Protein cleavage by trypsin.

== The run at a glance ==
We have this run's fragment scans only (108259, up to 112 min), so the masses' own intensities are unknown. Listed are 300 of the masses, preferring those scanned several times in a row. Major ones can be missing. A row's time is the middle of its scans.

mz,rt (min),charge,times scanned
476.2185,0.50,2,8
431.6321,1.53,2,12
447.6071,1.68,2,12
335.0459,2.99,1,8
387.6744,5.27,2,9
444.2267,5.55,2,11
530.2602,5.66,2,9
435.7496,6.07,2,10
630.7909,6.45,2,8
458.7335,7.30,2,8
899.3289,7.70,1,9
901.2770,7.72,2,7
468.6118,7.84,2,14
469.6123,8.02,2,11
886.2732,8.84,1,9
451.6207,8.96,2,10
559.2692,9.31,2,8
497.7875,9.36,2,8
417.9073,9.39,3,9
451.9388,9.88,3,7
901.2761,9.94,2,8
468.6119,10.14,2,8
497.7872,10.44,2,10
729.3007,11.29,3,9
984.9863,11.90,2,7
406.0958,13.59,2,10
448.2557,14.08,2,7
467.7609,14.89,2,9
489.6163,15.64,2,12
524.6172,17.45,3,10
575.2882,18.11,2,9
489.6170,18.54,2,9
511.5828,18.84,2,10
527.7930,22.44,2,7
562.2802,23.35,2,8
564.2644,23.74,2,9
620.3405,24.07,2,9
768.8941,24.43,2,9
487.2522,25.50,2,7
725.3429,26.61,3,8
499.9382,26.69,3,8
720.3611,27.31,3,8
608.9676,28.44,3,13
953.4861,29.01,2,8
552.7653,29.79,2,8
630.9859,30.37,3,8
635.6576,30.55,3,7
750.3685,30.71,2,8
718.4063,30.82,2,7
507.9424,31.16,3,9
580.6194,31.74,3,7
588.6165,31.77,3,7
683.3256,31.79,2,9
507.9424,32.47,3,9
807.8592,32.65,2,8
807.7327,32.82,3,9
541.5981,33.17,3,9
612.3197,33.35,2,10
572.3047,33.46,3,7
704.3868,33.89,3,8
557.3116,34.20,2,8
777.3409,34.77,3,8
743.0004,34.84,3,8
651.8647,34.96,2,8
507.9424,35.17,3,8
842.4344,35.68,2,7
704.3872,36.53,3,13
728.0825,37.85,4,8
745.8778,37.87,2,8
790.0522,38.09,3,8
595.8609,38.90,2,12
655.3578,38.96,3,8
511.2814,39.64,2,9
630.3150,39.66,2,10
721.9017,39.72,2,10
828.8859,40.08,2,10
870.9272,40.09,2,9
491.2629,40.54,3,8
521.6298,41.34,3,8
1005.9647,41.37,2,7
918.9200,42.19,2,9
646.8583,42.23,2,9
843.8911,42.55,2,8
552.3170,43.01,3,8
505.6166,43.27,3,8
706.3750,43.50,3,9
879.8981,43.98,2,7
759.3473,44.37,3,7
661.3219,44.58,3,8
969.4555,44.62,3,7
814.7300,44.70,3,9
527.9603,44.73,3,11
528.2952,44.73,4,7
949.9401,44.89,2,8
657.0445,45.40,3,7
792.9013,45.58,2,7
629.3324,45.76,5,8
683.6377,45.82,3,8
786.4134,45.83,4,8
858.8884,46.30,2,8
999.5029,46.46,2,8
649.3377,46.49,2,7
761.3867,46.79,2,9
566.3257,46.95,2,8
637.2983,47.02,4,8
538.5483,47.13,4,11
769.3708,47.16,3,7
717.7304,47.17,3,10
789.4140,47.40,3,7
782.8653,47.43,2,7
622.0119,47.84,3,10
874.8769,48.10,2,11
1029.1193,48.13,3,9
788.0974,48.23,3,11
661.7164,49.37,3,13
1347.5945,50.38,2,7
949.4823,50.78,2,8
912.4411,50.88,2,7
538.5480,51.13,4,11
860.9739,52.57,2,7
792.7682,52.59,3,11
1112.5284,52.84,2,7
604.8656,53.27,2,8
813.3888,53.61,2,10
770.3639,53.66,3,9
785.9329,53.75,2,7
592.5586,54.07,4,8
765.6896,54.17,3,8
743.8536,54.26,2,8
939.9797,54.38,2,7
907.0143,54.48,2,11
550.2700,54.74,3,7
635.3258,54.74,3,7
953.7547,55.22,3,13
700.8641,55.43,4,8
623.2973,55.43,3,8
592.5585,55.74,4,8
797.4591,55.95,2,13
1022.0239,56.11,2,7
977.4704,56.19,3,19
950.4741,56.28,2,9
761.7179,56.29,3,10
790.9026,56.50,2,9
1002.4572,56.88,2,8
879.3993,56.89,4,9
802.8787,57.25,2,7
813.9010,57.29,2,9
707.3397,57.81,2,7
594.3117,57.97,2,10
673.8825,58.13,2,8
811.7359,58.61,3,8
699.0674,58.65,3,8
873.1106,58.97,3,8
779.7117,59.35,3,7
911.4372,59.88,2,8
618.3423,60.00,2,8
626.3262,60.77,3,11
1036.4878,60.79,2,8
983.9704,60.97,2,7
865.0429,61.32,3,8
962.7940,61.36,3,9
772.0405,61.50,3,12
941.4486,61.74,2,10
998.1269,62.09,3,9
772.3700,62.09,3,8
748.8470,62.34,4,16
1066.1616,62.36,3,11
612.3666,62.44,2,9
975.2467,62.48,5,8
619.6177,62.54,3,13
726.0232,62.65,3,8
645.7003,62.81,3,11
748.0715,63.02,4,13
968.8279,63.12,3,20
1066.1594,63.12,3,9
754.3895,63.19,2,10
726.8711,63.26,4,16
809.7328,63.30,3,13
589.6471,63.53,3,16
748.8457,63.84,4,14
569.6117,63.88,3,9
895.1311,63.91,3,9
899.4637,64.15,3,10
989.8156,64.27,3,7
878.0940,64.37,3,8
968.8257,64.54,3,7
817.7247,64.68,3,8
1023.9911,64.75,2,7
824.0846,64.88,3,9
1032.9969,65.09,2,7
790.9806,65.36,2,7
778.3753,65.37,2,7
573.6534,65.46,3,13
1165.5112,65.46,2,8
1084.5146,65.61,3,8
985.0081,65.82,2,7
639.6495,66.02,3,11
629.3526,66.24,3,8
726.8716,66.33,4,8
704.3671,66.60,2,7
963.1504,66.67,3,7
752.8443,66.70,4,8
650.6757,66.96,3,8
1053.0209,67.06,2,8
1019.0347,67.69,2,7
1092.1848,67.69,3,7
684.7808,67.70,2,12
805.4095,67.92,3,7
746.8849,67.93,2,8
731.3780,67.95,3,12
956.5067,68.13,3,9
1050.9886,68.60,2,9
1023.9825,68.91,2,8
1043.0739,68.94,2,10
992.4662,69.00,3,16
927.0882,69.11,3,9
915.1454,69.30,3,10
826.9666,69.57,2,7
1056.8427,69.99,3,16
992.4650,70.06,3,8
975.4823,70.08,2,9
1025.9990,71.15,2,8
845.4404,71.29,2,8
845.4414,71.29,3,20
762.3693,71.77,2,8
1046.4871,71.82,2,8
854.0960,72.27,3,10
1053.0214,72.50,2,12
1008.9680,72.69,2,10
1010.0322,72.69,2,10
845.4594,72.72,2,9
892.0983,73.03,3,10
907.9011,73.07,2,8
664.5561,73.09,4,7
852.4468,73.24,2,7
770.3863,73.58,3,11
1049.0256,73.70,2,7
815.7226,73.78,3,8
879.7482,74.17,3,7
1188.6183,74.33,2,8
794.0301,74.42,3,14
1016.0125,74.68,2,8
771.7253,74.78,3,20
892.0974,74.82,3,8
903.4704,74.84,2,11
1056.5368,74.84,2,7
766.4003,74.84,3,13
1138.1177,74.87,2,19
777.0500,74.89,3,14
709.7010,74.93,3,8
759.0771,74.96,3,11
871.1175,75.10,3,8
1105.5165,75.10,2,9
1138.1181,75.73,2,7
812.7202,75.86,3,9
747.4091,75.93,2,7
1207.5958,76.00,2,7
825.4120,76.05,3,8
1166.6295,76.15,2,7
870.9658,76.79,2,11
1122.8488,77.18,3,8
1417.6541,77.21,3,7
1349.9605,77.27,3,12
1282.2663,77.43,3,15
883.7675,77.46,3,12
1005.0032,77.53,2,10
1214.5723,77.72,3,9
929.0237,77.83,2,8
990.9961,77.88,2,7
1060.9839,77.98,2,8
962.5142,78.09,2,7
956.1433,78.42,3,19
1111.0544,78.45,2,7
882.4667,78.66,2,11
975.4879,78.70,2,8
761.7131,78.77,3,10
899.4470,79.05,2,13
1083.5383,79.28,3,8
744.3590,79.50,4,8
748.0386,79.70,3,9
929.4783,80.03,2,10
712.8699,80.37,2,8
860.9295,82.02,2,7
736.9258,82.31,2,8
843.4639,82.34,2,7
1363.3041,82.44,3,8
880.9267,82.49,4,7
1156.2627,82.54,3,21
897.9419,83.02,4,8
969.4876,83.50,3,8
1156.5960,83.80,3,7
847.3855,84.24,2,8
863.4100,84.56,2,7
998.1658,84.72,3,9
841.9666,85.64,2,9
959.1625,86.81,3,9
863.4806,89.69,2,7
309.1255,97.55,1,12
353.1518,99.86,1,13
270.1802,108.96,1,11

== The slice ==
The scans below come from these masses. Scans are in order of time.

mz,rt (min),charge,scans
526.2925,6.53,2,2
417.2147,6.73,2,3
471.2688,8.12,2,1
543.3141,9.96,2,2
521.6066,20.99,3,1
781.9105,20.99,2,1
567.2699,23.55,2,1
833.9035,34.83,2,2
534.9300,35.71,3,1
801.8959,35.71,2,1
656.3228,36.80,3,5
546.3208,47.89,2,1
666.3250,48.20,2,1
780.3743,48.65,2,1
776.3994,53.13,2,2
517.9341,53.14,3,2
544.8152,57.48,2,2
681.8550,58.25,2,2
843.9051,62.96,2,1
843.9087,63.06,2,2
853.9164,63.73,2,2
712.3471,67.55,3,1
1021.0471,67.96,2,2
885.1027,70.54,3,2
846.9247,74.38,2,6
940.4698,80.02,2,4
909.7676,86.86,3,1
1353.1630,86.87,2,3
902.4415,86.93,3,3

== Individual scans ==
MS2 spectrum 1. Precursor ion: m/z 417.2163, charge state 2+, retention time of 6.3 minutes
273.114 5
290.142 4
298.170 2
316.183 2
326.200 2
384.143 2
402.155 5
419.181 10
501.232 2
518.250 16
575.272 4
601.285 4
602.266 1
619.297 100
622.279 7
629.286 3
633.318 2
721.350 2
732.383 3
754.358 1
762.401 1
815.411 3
Assigned peaks: y(2) 290.142 | y(3) 419.181 | y(4) 518.250 | y(5) 619.297 | y(6) 732.383 | b(3) 316.183 | y(2)-NH3 273.114 | y(3)-NH3 402.155 | y(5)-H2O 601.285 | y(5)-NH3 602.266 | b(3)-H2O 298.170
Hits:
1. TITVEDR (0.95)

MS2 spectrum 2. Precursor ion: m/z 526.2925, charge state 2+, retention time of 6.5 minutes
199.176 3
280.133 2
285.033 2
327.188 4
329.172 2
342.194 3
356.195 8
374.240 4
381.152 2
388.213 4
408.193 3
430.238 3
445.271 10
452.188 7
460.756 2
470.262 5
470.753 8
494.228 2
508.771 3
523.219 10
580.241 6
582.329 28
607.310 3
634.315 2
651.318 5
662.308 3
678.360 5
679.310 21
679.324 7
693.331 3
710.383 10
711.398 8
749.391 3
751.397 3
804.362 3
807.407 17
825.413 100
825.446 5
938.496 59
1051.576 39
Assigned peaks: y(4) 374.240 | y(5) 445.271 | y(6) 582.329 | y(7)++ 327.188 | y(8) 710.383 | y(9) 825.413 | y(10) 938.496 | b(3) 342.194 | b(5) 470.262 | b(6) 607.310 | b(7) 678.360 | b(8) 749.391 | y(9)-H2O 807.407 | y(10)-H2O++ 460.756 | a(2) 199.176 | precursor 1051.576
Hits:
1. IIDGAHAAGVK (0.99)

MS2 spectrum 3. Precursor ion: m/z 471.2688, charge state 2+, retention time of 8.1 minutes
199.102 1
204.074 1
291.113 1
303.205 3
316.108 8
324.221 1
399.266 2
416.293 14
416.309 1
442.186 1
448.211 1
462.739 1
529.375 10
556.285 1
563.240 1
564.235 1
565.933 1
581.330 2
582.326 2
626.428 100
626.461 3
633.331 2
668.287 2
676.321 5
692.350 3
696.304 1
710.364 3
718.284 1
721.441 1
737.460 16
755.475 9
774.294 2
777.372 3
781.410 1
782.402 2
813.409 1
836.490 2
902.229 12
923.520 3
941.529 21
Assigned peaks: y(3) 416.293 | y(4) 529.375 | y(5) 626.428 | y(6) 755.475 | b(3) 316.108 | y(3)-NH3 399.266 | y(6)-H2O 737.460 | precursor 941.529 | int(PIL) 324.221
Hits:
1. DAEPILKR (0.80)
2. something unlisted (0.20)

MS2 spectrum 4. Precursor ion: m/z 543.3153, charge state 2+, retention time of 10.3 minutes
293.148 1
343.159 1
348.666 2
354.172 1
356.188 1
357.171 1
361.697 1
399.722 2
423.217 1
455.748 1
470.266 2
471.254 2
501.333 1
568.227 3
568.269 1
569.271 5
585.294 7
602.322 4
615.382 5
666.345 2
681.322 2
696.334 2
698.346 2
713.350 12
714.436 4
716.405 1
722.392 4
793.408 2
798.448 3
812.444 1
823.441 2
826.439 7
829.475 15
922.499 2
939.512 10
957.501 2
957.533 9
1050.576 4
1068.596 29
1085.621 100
Assigned peaks: y(4) 501.333 | y(5) 615.382 | y(7) 829.475 | y(8) 957.533 | b(4) 471.254 | b(5) 585.294 | b(5)++ 293.148 | b(6) 713.350 | b(7) 826.439 | b(8) 939.512 | b(8)++ 470.266 | y(7)-NH3 812.444 | b(3)-H2O 354.172 | b(5)-NH3 568.269 | b(6)-NH3 696.334 | b(6)-NH3++ 348.666 | b(8)-NH3 922.499 | a(7) 798.448 | precursor 1085.621 | int(QDV) 343.159 | int(NQL) 356.188
Hits:
1. KQDVNQLLK (0.98)

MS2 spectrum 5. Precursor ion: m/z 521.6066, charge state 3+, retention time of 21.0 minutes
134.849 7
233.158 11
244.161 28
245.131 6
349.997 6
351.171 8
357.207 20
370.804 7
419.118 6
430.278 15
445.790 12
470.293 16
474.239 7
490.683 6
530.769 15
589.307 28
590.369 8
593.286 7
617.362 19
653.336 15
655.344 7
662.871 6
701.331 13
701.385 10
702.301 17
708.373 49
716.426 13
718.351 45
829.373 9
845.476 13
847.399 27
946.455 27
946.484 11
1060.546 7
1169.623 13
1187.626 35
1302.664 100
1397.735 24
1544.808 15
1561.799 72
Assigned peaks: y(2) 244.161 | y(5) 589.307 | y(6) 718.351 | y(7) 847.399 | y(8) 946.455 | y(10) 1187.626 | y(11) 1302.664 | y(12)++ 708.373 | b(5) 617.362 | b(6) 716.426 | b(7) 845.476 | y(6)-NH3 701.331 | y(6)-NH3++ 351.171 | y(7)-H2O 829.373 | y(10)-H2O 1169.623 | y(12)-H2O 1397.735 | a(2) 233.158 | int(EEC(cam)) 419.118 | int(IDKI) 470.293
Hits:
1. FIDKIVEEC(cam)GKPK (0.99)

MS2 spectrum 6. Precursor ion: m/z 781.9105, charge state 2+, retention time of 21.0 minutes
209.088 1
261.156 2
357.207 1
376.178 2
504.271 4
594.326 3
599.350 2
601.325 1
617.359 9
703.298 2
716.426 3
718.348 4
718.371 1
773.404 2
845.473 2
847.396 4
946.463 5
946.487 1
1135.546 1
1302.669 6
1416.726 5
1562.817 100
Same neutral mass as scan 5, at another charge and at about the same time. Shared peaks include that scan's b(5), b(6), b(7), y(6), y(7), y(8) and y(11).
Assigned peaks: y(6) 718.348 | y(7) 847.396 | y(8) 946.463 | y(10)++ 594.326 | y(11) 1302.669 | b(2) 261.156 | b(5) 617.359 | b(6) 716.426 | b(7) 845.473 | b(12) 1416.726 | b(5)-H2O 599.350 | precursor-NH3++ 773.404 | precursor 1562.817
Hits:
1. FIDKIVEEC(cam)GKPK (0.99)

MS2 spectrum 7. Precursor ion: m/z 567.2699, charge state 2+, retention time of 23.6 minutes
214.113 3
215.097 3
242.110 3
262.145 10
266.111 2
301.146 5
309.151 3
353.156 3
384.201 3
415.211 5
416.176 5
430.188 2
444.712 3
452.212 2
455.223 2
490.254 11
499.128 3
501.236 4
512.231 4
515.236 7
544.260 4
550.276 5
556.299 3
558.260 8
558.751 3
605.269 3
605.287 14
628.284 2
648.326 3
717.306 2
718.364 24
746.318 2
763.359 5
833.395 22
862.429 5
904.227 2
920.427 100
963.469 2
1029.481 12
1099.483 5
Assigned peaks: y(2) 262.145 | y(4) 490.254 | y(5) 605.287 | y(6) 718.364 | y(7) 833.395 | y(8) 920.427 | b(3) 301.146 | b(4) 416.176 | y(8)-NH3++ 452.212 | b(5)-NH3 512.231 | precursor-H2O++ 558.260 | precursor-NH3++ 558.751
Hits:
1. NVSDLDLDSR (0.99)

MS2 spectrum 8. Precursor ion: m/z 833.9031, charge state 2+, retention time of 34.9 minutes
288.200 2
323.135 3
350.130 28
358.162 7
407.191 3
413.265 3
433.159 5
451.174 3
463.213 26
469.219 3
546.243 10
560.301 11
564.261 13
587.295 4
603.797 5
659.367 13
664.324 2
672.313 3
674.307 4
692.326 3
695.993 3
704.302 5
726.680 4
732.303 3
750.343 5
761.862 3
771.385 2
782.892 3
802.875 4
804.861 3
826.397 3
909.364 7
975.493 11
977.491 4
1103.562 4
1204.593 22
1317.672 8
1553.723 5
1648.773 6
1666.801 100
Assigned peaks: y(5) 560.301 | y(6) 659.367 | y(9) 975.493 | y(10) 1103.562 | y(11) 1204.593 | y(12) 1317.672 | b(3) 350.130 | b(4) 463.213 | b(5) 564.261 | b(6) 692.326 | b(8) 909.364 | b(5)-H2O 546.243 | b(6)-H2O 674.307 | b(7)-NH3 732.303 | a(6) 664.324 | precursor 1666.801
Hits:
1. DAYITQGC(cam)VVQGEVK (0.99)

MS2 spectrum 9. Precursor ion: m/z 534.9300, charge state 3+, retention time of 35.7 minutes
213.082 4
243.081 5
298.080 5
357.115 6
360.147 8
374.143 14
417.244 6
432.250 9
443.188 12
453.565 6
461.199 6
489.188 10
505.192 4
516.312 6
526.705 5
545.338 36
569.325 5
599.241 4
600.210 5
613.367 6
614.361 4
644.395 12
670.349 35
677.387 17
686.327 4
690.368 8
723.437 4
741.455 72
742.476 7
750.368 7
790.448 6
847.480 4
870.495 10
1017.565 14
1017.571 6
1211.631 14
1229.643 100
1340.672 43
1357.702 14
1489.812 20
Assigned peaks: y(3) 432.250 | y(4) 545.338 | y(5) 644.395 | y(6) 741.455 | y(7) 870.495 | y(8) 1017.571 | y(10) 1229.643 | y(11) 1357.702 | b(3) 374.143 | y(6)-H2O 723.437 | y(10)-H2O 1211.631 | y(11)-NH3 1340.672 | y(11)-H2O++ 670.349 | b(3)-NH3 357.115
Hits:
1. NMQPDFEPVIERK (0.99)

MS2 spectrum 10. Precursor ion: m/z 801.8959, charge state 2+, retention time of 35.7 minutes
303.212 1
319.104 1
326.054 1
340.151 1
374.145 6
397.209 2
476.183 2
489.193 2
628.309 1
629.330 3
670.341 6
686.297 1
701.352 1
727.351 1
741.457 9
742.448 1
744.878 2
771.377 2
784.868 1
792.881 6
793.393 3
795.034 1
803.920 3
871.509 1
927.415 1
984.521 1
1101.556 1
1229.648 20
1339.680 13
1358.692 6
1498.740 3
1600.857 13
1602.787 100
Same neutral mass as scan 9, at another charge and at about the same time. The peaks in common include that scan's b(3), y(6) and y(10).
Assigned peaks: y(2) 303.212 | y(6) 741.457 | y(10) 1229.648 | y(12)++ 744.878 | b(3) 374.145 | y(11)-H2O 1339.680 | y(11)-H2O++ 670.341 | precursor-H2O++ 792.881 | precursor-NH3++ 793.393 | precursor 1602.787 | int(PDFE) 489.193
Hits:
1. NMQPDFEPVIERK (0.90)

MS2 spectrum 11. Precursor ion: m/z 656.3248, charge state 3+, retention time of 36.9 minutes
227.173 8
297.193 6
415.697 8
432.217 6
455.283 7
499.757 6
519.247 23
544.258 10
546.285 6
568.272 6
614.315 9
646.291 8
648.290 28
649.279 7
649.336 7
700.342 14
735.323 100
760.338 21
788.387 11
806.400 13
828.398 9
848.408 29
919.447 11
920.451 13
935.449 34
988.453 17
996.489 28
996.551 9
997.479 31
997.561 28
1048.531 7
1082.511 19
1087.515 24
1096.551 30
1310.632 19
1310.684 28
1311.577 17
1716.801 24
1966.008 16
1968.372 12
Assigned peaks: y(3) 432.217 | y(4) 519.247 | y(5) 648.290 | y(6) 735.323 | y(7) 848.408 | y(8) 919.447 | b(8) 806.400 | b(9) 935.449 | b(10) 1048.531 | y(7)-H2O++ 415.697 | b(8)-H2O 788.387 | y(8) 13C 920.451
Hits:
1. KYAGLDGTEIAISESQER (0.75)
2. KYAGLDGTELAISESQER (0.15)
These differ only by I and L, which have the same mass.

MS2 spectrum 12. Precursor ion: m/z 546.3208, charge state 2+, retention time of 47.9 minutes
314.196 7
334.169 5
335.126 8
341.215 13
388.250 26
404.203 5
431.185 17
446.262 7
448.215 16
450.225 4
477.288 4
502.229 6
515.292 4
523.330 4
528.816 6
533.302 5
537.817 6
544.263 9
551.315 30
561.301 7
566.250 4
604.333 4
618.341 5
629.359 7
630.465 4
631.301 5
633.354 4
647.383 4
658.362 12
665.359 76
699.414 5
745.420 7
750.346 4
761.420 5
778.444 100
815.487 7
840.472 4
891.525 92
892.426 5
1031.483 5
Assigned peaks: y(4) 388.250 | y(5) 551.315 | y(6) 665.359 | y(7) 778.444 | y(8) 891.525 | y(8)++ 446.262 | b(7) 761.420 | b(5)-H2O 523.330 | precursor-NH3++ 537.817 | int(LLN) 341.215 | int(LNYG) 448.215
Hits:
1. SILLNYGLAK (0.99)

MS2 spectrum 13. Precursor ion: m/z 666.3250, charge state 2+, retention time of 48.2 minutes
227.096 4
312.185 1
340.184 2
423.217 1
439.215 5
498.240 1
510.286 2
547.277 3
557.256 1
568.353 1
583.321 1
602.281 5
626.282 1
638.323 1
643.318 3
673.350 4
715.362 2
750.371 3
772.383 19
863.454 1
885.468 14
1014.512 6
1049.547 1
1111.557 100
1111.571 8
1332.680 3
Assigned peaks: y(3) 439.215 | y(4) 602.281 | y(5) 715.362 | y(6) 772.383 | y(7) 885.468 | y(8) 1014.512 | y(9) 1111.571 | y(9)-H2O++ 547.277 | int(PEI) 340.184 | int(PEIGLY) 673.350
Hits:
1. GYPEIGLYYEK (0.99)

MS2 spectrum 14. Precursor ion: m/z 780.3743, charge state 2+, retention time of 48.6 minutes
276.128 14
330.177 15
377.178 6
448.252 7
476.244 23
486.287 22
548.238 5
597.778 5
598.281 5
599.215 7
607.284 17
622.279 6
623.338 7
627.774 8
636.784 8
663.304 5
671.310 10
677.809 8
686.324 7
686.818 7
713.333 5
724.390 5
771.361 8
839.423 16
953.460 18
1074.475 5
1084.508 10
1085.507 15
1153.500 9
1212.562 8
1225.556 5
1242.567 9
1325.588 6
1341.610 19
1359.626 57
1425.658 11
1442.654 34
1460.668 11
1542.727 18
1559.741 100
Assigned peaks: y(5) 486.287 | y(6) 623.338 | y(7) 724.390 | y(8) 839.423 | y(9) 953.460 | y(10) 1084.508 | y(11) 1212.562 | y(12) 1359.626 | y(13) 1460.668 | b(4) 476.244 | b(5) 607.284 | b(9) 1074.475 | b(11)++ 636.784 | b(12)++ 686.324 | b(13) 1442.654 | y(11)-H2O++ 597.778 | y(11)-NH3++ 598.281 | y(12)-H2O 1341.610 | y(12)-H2O++ 671.310 | b(3)-H2O 330.177 | b(10)-H2O 1153.500 | b(11)-H2O++ 627.774 | b(12)-NH3++ 677.809 | b(13)-NH3 1425.658 | b(13)-NH3++ 713.333 | a(4) 448.252 | precursor-H2O++ 771.361 | precursor 1559.741 | int(TFQ) 377.178
Hits:
1. VTFQMNDTHPTVAV (0.99)

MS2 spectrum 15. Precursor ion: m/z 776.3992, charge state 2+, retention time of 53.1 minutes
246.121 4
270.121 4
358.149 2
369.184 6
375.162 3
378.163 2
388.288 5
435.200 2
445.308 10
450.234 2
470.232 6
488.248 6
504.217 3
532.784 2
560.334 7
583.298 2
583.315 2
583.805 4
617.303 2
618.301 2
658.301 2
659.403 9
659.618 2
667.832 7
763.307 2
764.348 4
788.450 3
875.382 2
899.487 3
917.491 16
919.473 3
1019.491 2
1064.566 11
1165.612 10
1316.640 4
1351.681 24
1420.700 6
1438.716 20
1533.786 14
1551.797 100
Assigned peaks: y(3) 388.288 | y(4) 445.308 | y(5) 560.334 | y(6) 659.403 | y(7) 788.450 | y(8) 917.491 | y(9) 1064.566 | y(9)++ 532.784 | y(10) 1165.612 | y(10)++ 583.315 | y(11) 1351.681 | y(12) 1438.716 | b(4) 488.248 | b(6) 764.348 | y(8)-H2O 899.487 | y(11)-NH3++ 667.832 | y(12)-H2O 1420.700 | b(4)-H2O 470.232 | b(5)-H2O 617.303 | b(7)-H2O 875.382 | precursor 1551.797 | int(SWT) 375.162 | int(TFE) 378.163 | int(WTF) 435.200
Hits:
1. LSWTFEEVDGKLK (0.99)

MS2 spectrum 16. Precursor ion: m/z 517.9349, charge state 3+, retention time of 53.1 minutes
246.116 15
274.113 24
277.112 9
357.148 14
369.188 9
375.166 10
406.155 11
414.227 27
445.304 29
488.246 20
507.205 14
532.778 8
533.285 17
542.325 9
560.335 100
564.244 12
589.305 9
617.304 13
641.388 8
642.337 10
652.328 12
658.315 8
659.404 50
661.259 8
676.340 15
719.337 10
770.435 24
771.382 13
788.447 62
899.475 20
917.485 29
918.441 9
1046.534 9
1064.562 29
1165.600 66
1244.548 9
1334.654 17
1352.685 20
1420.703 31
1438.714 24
Same neutral mass as scan 15, in a different charge state and at about the same time. The peaks in common include that scan's y(5), y(6), y(7), y(8), y(9), y(9)++, y(10) and y(12).
Assigned peaks: y(4) 445.304 | y(5) 560.335 | y(6) 659.404 | y(7) 788.447 | y(8) 917.485 | y(9) 1064.562 | y(9)++ 532.778 | y(10) 1165.600 | y(11)++ 676.340 | y(12) 1438.714 | b(4) 488.246 | y(5)-H2O 542.325 | y(6)-H2O 641.388 | y(7)-H2O 770.435 | y(8)-H2O 899.475 | y(9)-H2O 1046.534 | y(11)-NH3 1334.654 | y(12)-H2O 1420.703 | b(3)-H2O 369.188 | b(5)-H2O 617.304 | int(SWT) 375.166 | int(FEE) 406.155 | int(TFEE) 507.205 | int(WTFE) 564.244
Hits:
1. LSWTFEEVDGKLK (0.99)

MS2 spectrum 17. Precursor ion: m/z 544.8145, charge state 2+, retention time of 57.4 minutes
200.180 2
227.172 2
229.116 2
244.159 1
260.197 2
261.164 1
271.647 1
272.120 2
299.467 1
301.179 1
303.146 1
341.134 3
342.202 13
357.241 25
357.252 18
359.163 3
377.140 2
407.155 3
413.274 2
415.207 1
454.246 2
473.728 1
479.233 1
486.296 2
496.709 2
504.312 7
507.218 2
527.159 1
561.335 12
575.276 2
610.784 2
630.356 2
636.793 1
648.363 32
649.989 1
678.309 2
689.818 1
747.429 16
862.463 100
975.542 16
Assigned peaks: y(2) 260.197 | y(3) 357.252 | y(4) 504.312 | y(5) 561.335 | y(6) 648.363 | y(7) 747.429 | y(8) 862.463 | y(9) 975.542 | b(2) 227.172 | b(3) 342.202 | y(6)-H2O 630.356 | int(ID) 229.116
Hits:
1. LIDVSGFPIK (0.99)

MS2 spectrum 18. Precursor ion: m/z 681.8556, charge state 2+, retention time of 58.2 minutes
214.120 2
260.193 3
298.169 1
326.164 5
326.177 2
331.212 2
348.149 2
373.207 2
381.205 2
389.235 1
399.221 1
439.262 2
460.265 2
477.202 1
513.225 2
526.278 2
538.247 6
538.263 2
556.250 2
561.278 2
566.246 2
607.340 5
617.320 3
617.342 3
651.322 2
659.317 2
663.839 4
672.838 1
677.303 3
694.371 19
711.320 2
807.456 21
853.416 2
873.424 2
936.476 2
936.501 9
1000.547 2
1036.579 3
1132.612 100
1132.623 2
Assigned peaks: y(2) 260.193 | y(3) 389.235 | y(4) 460.265 | y(5) 607.340 | y(6) 694.371 | y(7) 807.456 | y(8) 936.501 | y(10) 1132.623 | y(11)++ 617.342 | b(5) 556.250 | b(5)-H2O 538.247 | b(6)-H2O 651.322 | precursor-H2O++ 672.838
Hits:
1. ETPVEISFAEIK (0.99)

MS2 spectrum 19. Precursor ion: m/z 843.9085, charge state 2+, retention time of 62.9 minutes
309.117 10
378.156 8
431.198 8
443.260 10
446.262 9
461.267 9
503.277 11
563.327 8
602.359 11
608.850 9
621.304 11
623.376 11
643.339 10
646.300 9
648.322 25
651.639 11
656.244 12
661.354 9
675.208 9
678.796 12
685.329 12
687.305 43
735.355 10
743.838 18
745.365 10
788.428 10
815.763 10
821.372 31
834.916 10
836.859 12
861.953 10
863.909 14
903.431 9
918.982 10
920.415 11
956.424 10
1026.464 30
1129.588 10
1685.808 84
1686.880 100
Assigned peaks: y(6) 648.322 | y(9) 1026.464 | y(12)++ 687.305 | y(13)++ 743.838 | b(4) 461.267 | b(6) 661.354 | y(12)-NH3++ 678.796 | y(13)-NH3++ 735.355 | b(4)-H2O 443.260 | b(6)-H2O 643.339 | precursor-H2O++ 834.916
Hits:
1. TVLFEAAC(cam)FDGTSIR (0.90)

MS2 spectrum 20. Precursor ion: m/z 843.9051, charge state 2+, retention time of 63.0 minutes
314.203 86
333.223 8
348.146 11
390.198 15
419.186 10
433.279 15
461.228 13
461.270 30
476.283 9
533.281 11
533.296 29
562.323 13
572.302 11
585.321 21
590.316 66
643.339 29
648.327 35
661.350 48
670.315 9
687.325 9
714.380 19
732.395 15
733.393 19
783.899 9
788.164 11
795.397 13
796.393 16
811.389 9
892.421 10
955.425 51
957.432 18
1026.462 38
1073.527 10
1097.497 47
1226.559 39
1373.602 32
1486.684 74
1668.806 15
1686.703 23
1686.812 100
The same precursor as scan 19 and at about the same time. Recurring here: scan 19's b(4), b(6), y(6) and y(9).
Assigned peaks: y(4) 476.283 | y(5) 533.296 | y(6) 648.327 | y(7) 795.397 | y(8) 955.425 | y(9) 1026.462 | y(10) 1097.497 | y(11) 1226.559 | y(12) 1373.602 | y(12)++ 687.325 | y(13) 1486.684 | b(3) 314.203 | b(4) 461.270 | b(5) 590.316 | b(6) 661.350 | b(7) 732.395 | b(8) 892.421 | b(5)-H2O 572.302 | b(6)-H2O 643.339 | b(7)-H2O 714.380 | a(4) 433.279 | a(5) 562.323 | precursor 1686.812 | int(LFE) 390.198
Hits:
1. TVLFEAAC(cam)FDGTSIR (0.99)

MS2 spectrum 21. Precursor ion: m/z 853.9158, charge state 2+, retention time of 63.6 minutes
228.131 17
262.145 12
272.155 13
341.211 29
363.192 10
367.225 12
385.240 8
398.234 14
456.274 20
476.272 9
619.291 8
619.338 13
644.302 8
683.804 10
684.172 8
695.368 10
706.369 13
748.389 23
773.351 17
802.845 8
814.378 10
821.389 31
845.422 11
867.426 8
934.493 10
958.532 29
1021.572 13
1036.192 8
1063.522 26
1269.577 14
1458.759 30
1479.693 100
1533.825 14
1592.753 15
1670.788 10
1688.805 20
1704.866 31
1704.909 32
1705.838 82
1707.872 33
Assigned peaks: y(2) 262.145 | y(3) 363.192 | y(4) 476.272 | y(6) 706.369 | y(7) 821.389 | y(8) 934.493 | y(9) 1063.522 | y(12)++ 683.804 | y(13) 1479.693 | y(14) 1592.753 | b(2) 228.131 | b(3) 341.211 | b(4) 398.234 | b(6) 644.302 | b(7) 773.351
Hits:
1. NIIGDMELDETLTSR (0.99)

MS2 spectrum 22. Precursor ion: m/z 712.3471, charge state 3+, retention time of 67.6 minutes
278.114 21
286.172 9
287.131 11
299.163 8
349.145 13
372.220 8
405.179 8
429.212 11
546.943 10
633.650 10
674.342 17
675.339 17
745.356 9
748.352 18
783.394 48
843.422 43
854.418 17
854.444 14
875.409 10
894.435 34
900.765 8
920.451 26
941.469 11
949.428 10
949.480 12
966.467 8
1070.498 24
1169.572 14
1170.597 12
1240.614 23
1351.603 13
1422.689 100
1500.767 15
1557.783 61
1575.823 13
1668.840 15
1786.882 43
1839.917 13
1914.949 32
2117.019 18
Assigned peaks: y(7) 783.394 | y(8) 854.444 | y(9) 941.469 | y(10) 1070.498 | y(11) 1169.572 | y(12) 1240.614 | y(14) 1500.767 | y(15) 1557.783 | y(16)++ 843.422 | y(17) 1786.882 | y(19) 1914.949 | b(3) 278.114 | b(4) 349.145 | b(8) 748.352 | b(10) 966.467 | y(16)-NH3 1668.840 | y(18)-H2O 1839.917 | y(18)-H2O++ 920.451 | y(19)-NH3++ 949.480 | b(10)-NH3 949.428
Hits:
1. GYGATQGIFAVESAADELAHK (0.99)

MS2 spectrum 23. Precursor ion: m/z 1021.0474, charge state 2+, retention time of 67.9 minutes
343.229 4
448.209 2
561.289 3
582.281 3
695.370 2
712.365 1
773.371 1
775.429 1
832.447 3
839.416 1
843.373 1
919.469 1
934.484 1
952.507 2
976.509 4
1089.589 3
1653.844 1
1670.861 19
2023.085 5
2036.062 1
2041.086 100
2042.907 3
Assigned peaks: y(4) 448.209 | y(5) 561.289 | y(7) 775.429 | y(8) 832.447 | y(9) 919.469 | y(10) 976.509 | y(11) 1089.589 | y(16) 1670.861 | b(8) 839.416 | b(9) 952.507 | y(16)-NH3 1653.844 | b(9)-H2O 934.484 | precursor 2041.086 | int(PENQI) 582.281 | int(PENQIL) 695.370
Hits:
1. ISGLPENQILGSGTILDSAR (0.90)

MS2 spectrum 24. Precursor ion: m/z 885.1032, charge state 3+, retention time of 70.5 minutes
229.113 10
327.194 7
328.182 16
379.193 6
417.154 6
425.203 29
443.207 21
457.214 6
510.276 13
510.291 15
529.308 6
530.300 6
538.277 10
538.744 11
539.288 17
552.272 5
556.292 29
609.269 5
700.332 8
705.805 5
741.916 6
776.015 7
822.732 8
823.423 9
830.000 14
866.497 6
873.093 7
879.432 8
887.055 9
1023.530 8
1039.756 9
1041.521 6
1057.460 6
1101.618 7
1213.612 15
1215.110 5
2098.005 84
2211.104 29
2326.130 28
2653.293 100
Assigned peaks: y(13)++ 705.805 | y(20) 2098.005 | y(21) 2211.104 | y(22) 2326.130 | b(3) 328.182 | b(4) 443.207 | b(5) 556.292 | b(20)++ 1023.530 | b(4)-H2O 425.203 | b(5)-H2O 538.277 | b(15)-H2O++ 741.916 | precursor-NH3+++ 879.432 | precursor 2653.293
Hits:
1. EVVDIPLVLHGASGLSDEDVSDC(cam)VK (0.60)
2. something unlisted (0.40)

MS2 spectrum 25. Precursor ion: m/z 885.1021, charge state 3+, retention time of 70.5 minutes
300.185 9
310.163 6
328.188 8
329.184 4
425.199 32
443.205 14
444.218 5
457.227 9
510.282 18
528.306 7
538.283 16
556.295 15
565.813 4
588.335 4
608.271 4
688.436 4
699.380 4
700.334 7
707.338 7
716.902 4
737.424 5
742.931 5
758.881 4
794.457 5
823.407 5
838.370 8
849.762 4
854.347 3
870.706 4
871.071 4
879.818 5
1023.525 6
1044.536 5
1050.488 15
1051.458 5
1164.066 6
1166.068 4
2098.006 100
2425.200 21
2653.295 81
Assigned peaks: y(5) 608.271 | y(6) 707.338 | y(16)++ 838.370 | y(20) 2098.006 | y(23) 2425.200 | b(3) 328.188 | b(5) 556.295 | b(20)++ 1023.525 | b(4)-H2O 425.199 | b(5)-H2O 538.283 | a(5) 528.306 | precursor 2653.295 | int(ASGL) 329.184
Hits:
1. EVVDIPLVLHGASGLSDEDVSDC(cam)VK (0.90)

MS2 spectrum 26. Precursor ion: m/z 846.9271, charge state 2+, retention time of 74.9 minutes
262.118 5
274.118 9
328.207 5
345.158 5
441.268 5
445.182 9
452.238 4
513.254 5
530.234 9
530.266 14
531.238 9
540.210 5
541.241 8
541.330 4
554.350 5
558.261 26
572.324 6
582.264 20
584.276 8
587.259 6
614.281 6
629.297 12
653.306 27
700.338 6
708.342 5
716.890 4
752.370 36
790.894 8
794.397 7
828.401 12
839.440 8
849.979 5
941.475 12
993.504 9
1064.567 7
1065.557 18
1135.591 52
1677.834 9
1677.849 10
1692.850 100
Assigned peaks: y(5) 582.264 | y(6) 653.306 | y(7) 752.370 | y(9) 993.504 | y(10) 1064.567 | y(11) 1135.591 | b(2) 274.118 | b(3) 345.158 | b(5) 558.261 | b(6) 629.297 | b(7) 700.338 | b(8) 828.401 | b(9) 941.475 | b(5)-NH3 541.241 | a(5) 530.266 | int(C(cam)ANV) 445.182
Hits:
1. LC(cam)ANVAAQIVAFAC(cam)GK (0.99)

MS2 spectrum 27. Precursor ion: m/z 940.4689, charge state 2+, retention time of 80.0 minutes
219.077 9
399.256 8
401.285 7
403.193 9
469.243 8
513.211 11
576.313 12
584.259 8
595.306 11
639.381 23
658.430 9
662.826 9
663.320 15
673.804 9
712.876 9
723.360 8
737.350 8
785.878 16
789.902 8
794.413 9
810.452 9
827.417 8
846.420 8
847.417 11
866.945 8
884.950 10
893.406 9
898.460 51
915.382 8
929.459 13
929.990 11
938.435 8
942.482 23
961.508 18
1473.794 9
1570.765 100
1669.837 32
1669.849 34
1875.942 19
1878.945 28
Assigned peaks: no ion series assigned
Hits: unidentified

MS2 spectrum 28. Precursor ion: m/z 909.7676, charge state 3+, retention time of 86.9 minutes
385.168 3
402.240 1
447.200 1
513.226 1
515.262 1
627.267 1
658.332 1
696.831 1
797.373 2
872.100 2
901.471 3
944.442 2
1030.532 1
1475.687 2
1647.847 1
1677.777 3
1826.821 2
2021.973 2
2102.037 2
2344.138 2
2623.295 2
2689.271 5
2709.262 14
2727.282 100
Assigned peaks: y(4) 402.240 | y(9) 901.471 | y(10)++ 515.262 | y(13)++ 658.332 | b(4) 385.168 | b(6) 513.226 | b(7) 627.267 | b(9) 797.373 | b(10) 944.442 | b(18) 1826.821 | precursor 2727.282
Hits:
1. DPATGANGLFGEFLTNAQGEDVVAGVR + a sodium ion in place of a proton (+21.982 Da) (site open) (0.40)
2. something unlisted (0.60)

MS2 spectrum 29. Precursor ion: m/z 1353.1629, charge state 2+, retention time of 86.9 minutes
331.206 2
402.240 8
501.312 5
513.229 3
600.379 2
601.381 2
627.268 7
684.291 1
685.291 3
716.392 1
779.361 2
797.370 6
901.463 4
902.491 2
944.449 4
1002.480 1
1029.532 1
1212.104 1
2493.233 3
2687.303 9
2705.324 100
Assigned peaks: y(3) 331.206 | y(4) 402.240 | y(5) 501.312 | y(6) 600.379 | y(9) 901.463 | y(10) 1029.532 | y(25) 2493.233 | b(6) 513.229 | b(7) 627.268 | b(8) 684.291 | b(9) 797.370 | b(10) 944.449 | b(9)-H2O 779.361
Hits:
1. DPATGANGLFGEFLTNAQGEDVVAGVR (0.90)

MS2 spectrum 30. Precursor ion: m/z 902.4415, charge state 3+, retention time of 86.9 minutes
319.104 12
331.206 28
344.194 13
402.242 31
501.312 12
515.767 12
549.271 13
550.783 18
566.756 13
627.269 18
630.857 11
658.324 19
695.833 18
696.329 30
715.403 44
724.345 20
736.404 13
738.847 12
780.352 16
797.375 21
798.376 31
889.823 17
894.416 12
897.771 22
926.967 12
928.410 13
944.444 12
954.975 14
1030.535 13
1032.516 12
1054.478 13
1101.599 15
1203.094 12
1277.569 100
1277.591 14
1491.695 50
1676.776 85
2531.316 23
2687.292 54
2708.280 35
Same neutral mass as scan 29, at another charge and at about the same time. The peaks in common include that scan's b(7), b(9), b(10), y(3), y(4) and y(5).
Assigned peaks: y(3) 331.206 | y(4) 402.242 | y(5) 501.312 | y(7) 715.403 | y(11)++ 550.783 | y(13)++ 658.324 | y(18)++ 954.975 | b(7) 627.269 | b(9) 797.375 | b(10) 944.444 | b(13) 1277.569 | b(15) 1491.695 | b(17) 1676.776 | y(24)-NH3++ 1203.094 | b(9)-NH3 780.352
Hits:
1. DPATGANGLFGEFLTNAQGEDVVAGVR (0.90)

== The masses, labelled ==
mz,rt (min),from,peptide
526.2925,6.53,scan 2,IIDGAHAAGVK
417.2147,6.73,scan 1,TITVEDR
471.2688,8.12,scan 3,DAEPILKR (uncertain)
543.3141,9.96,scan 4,KQDVNQLLK
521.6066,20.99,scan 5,FIDKIVEEC(cam)GKPK
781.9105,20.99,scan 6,FIDKIVEEC(cam)GKPK
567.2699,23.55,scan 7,NVSDLDLDSR
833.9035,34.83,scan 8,DAYITQGC(cam)VVQGEVK
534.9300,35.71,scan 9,NMQPDFEPVIERK
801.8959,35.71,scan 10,NMQPDFEPVIERK
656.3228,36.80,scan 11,KYAGLDGTEIAISESQER (I or L uncertain)
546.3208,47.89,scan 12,SILLNYGLAK
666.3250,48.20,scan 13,GYPEIGLYYEK
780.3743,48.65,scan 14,VTFQMNDTHPTVAV
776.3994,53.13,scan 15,LSWTFEEVDGKLK
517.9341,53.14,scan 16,LSWTFEEVDGKLK
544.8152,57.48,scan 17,LIDVSGFPIK
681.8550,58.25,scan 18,ETPVEISFAEIK
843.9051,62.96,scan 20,TVLFEAAC(cam)FDGTSIR
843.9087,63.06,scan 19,TVLFEAAC(cam)FDGTSIR
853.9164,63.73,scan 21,NIIGDMELDETLTSR
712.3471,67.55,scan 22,GYGATQGIFAVESAADELAHK
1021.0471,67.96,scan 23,ISGLPENQILGSGTILDSAR
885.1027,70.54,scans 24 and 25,EVVDIPLVLHGASGLSDEDVSDC(cam)VK
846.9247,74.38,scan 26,LC(cam)ANVAAQIVAFAC(cam)GK
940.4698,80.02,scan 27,unlabelled
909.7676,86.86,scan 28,"DPATGANGLFGEFLTNAQGEDVVAGVR and a sodium ion in place of a proton (+21.982 Da), position not fixed by the fragments (only a guess)"
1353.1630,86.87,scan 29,DPATGANGLFGEFLTNAQGEDVVAGVR
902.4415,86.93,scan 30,DPATGANGLFGEFLTNAQGEDVVAGVR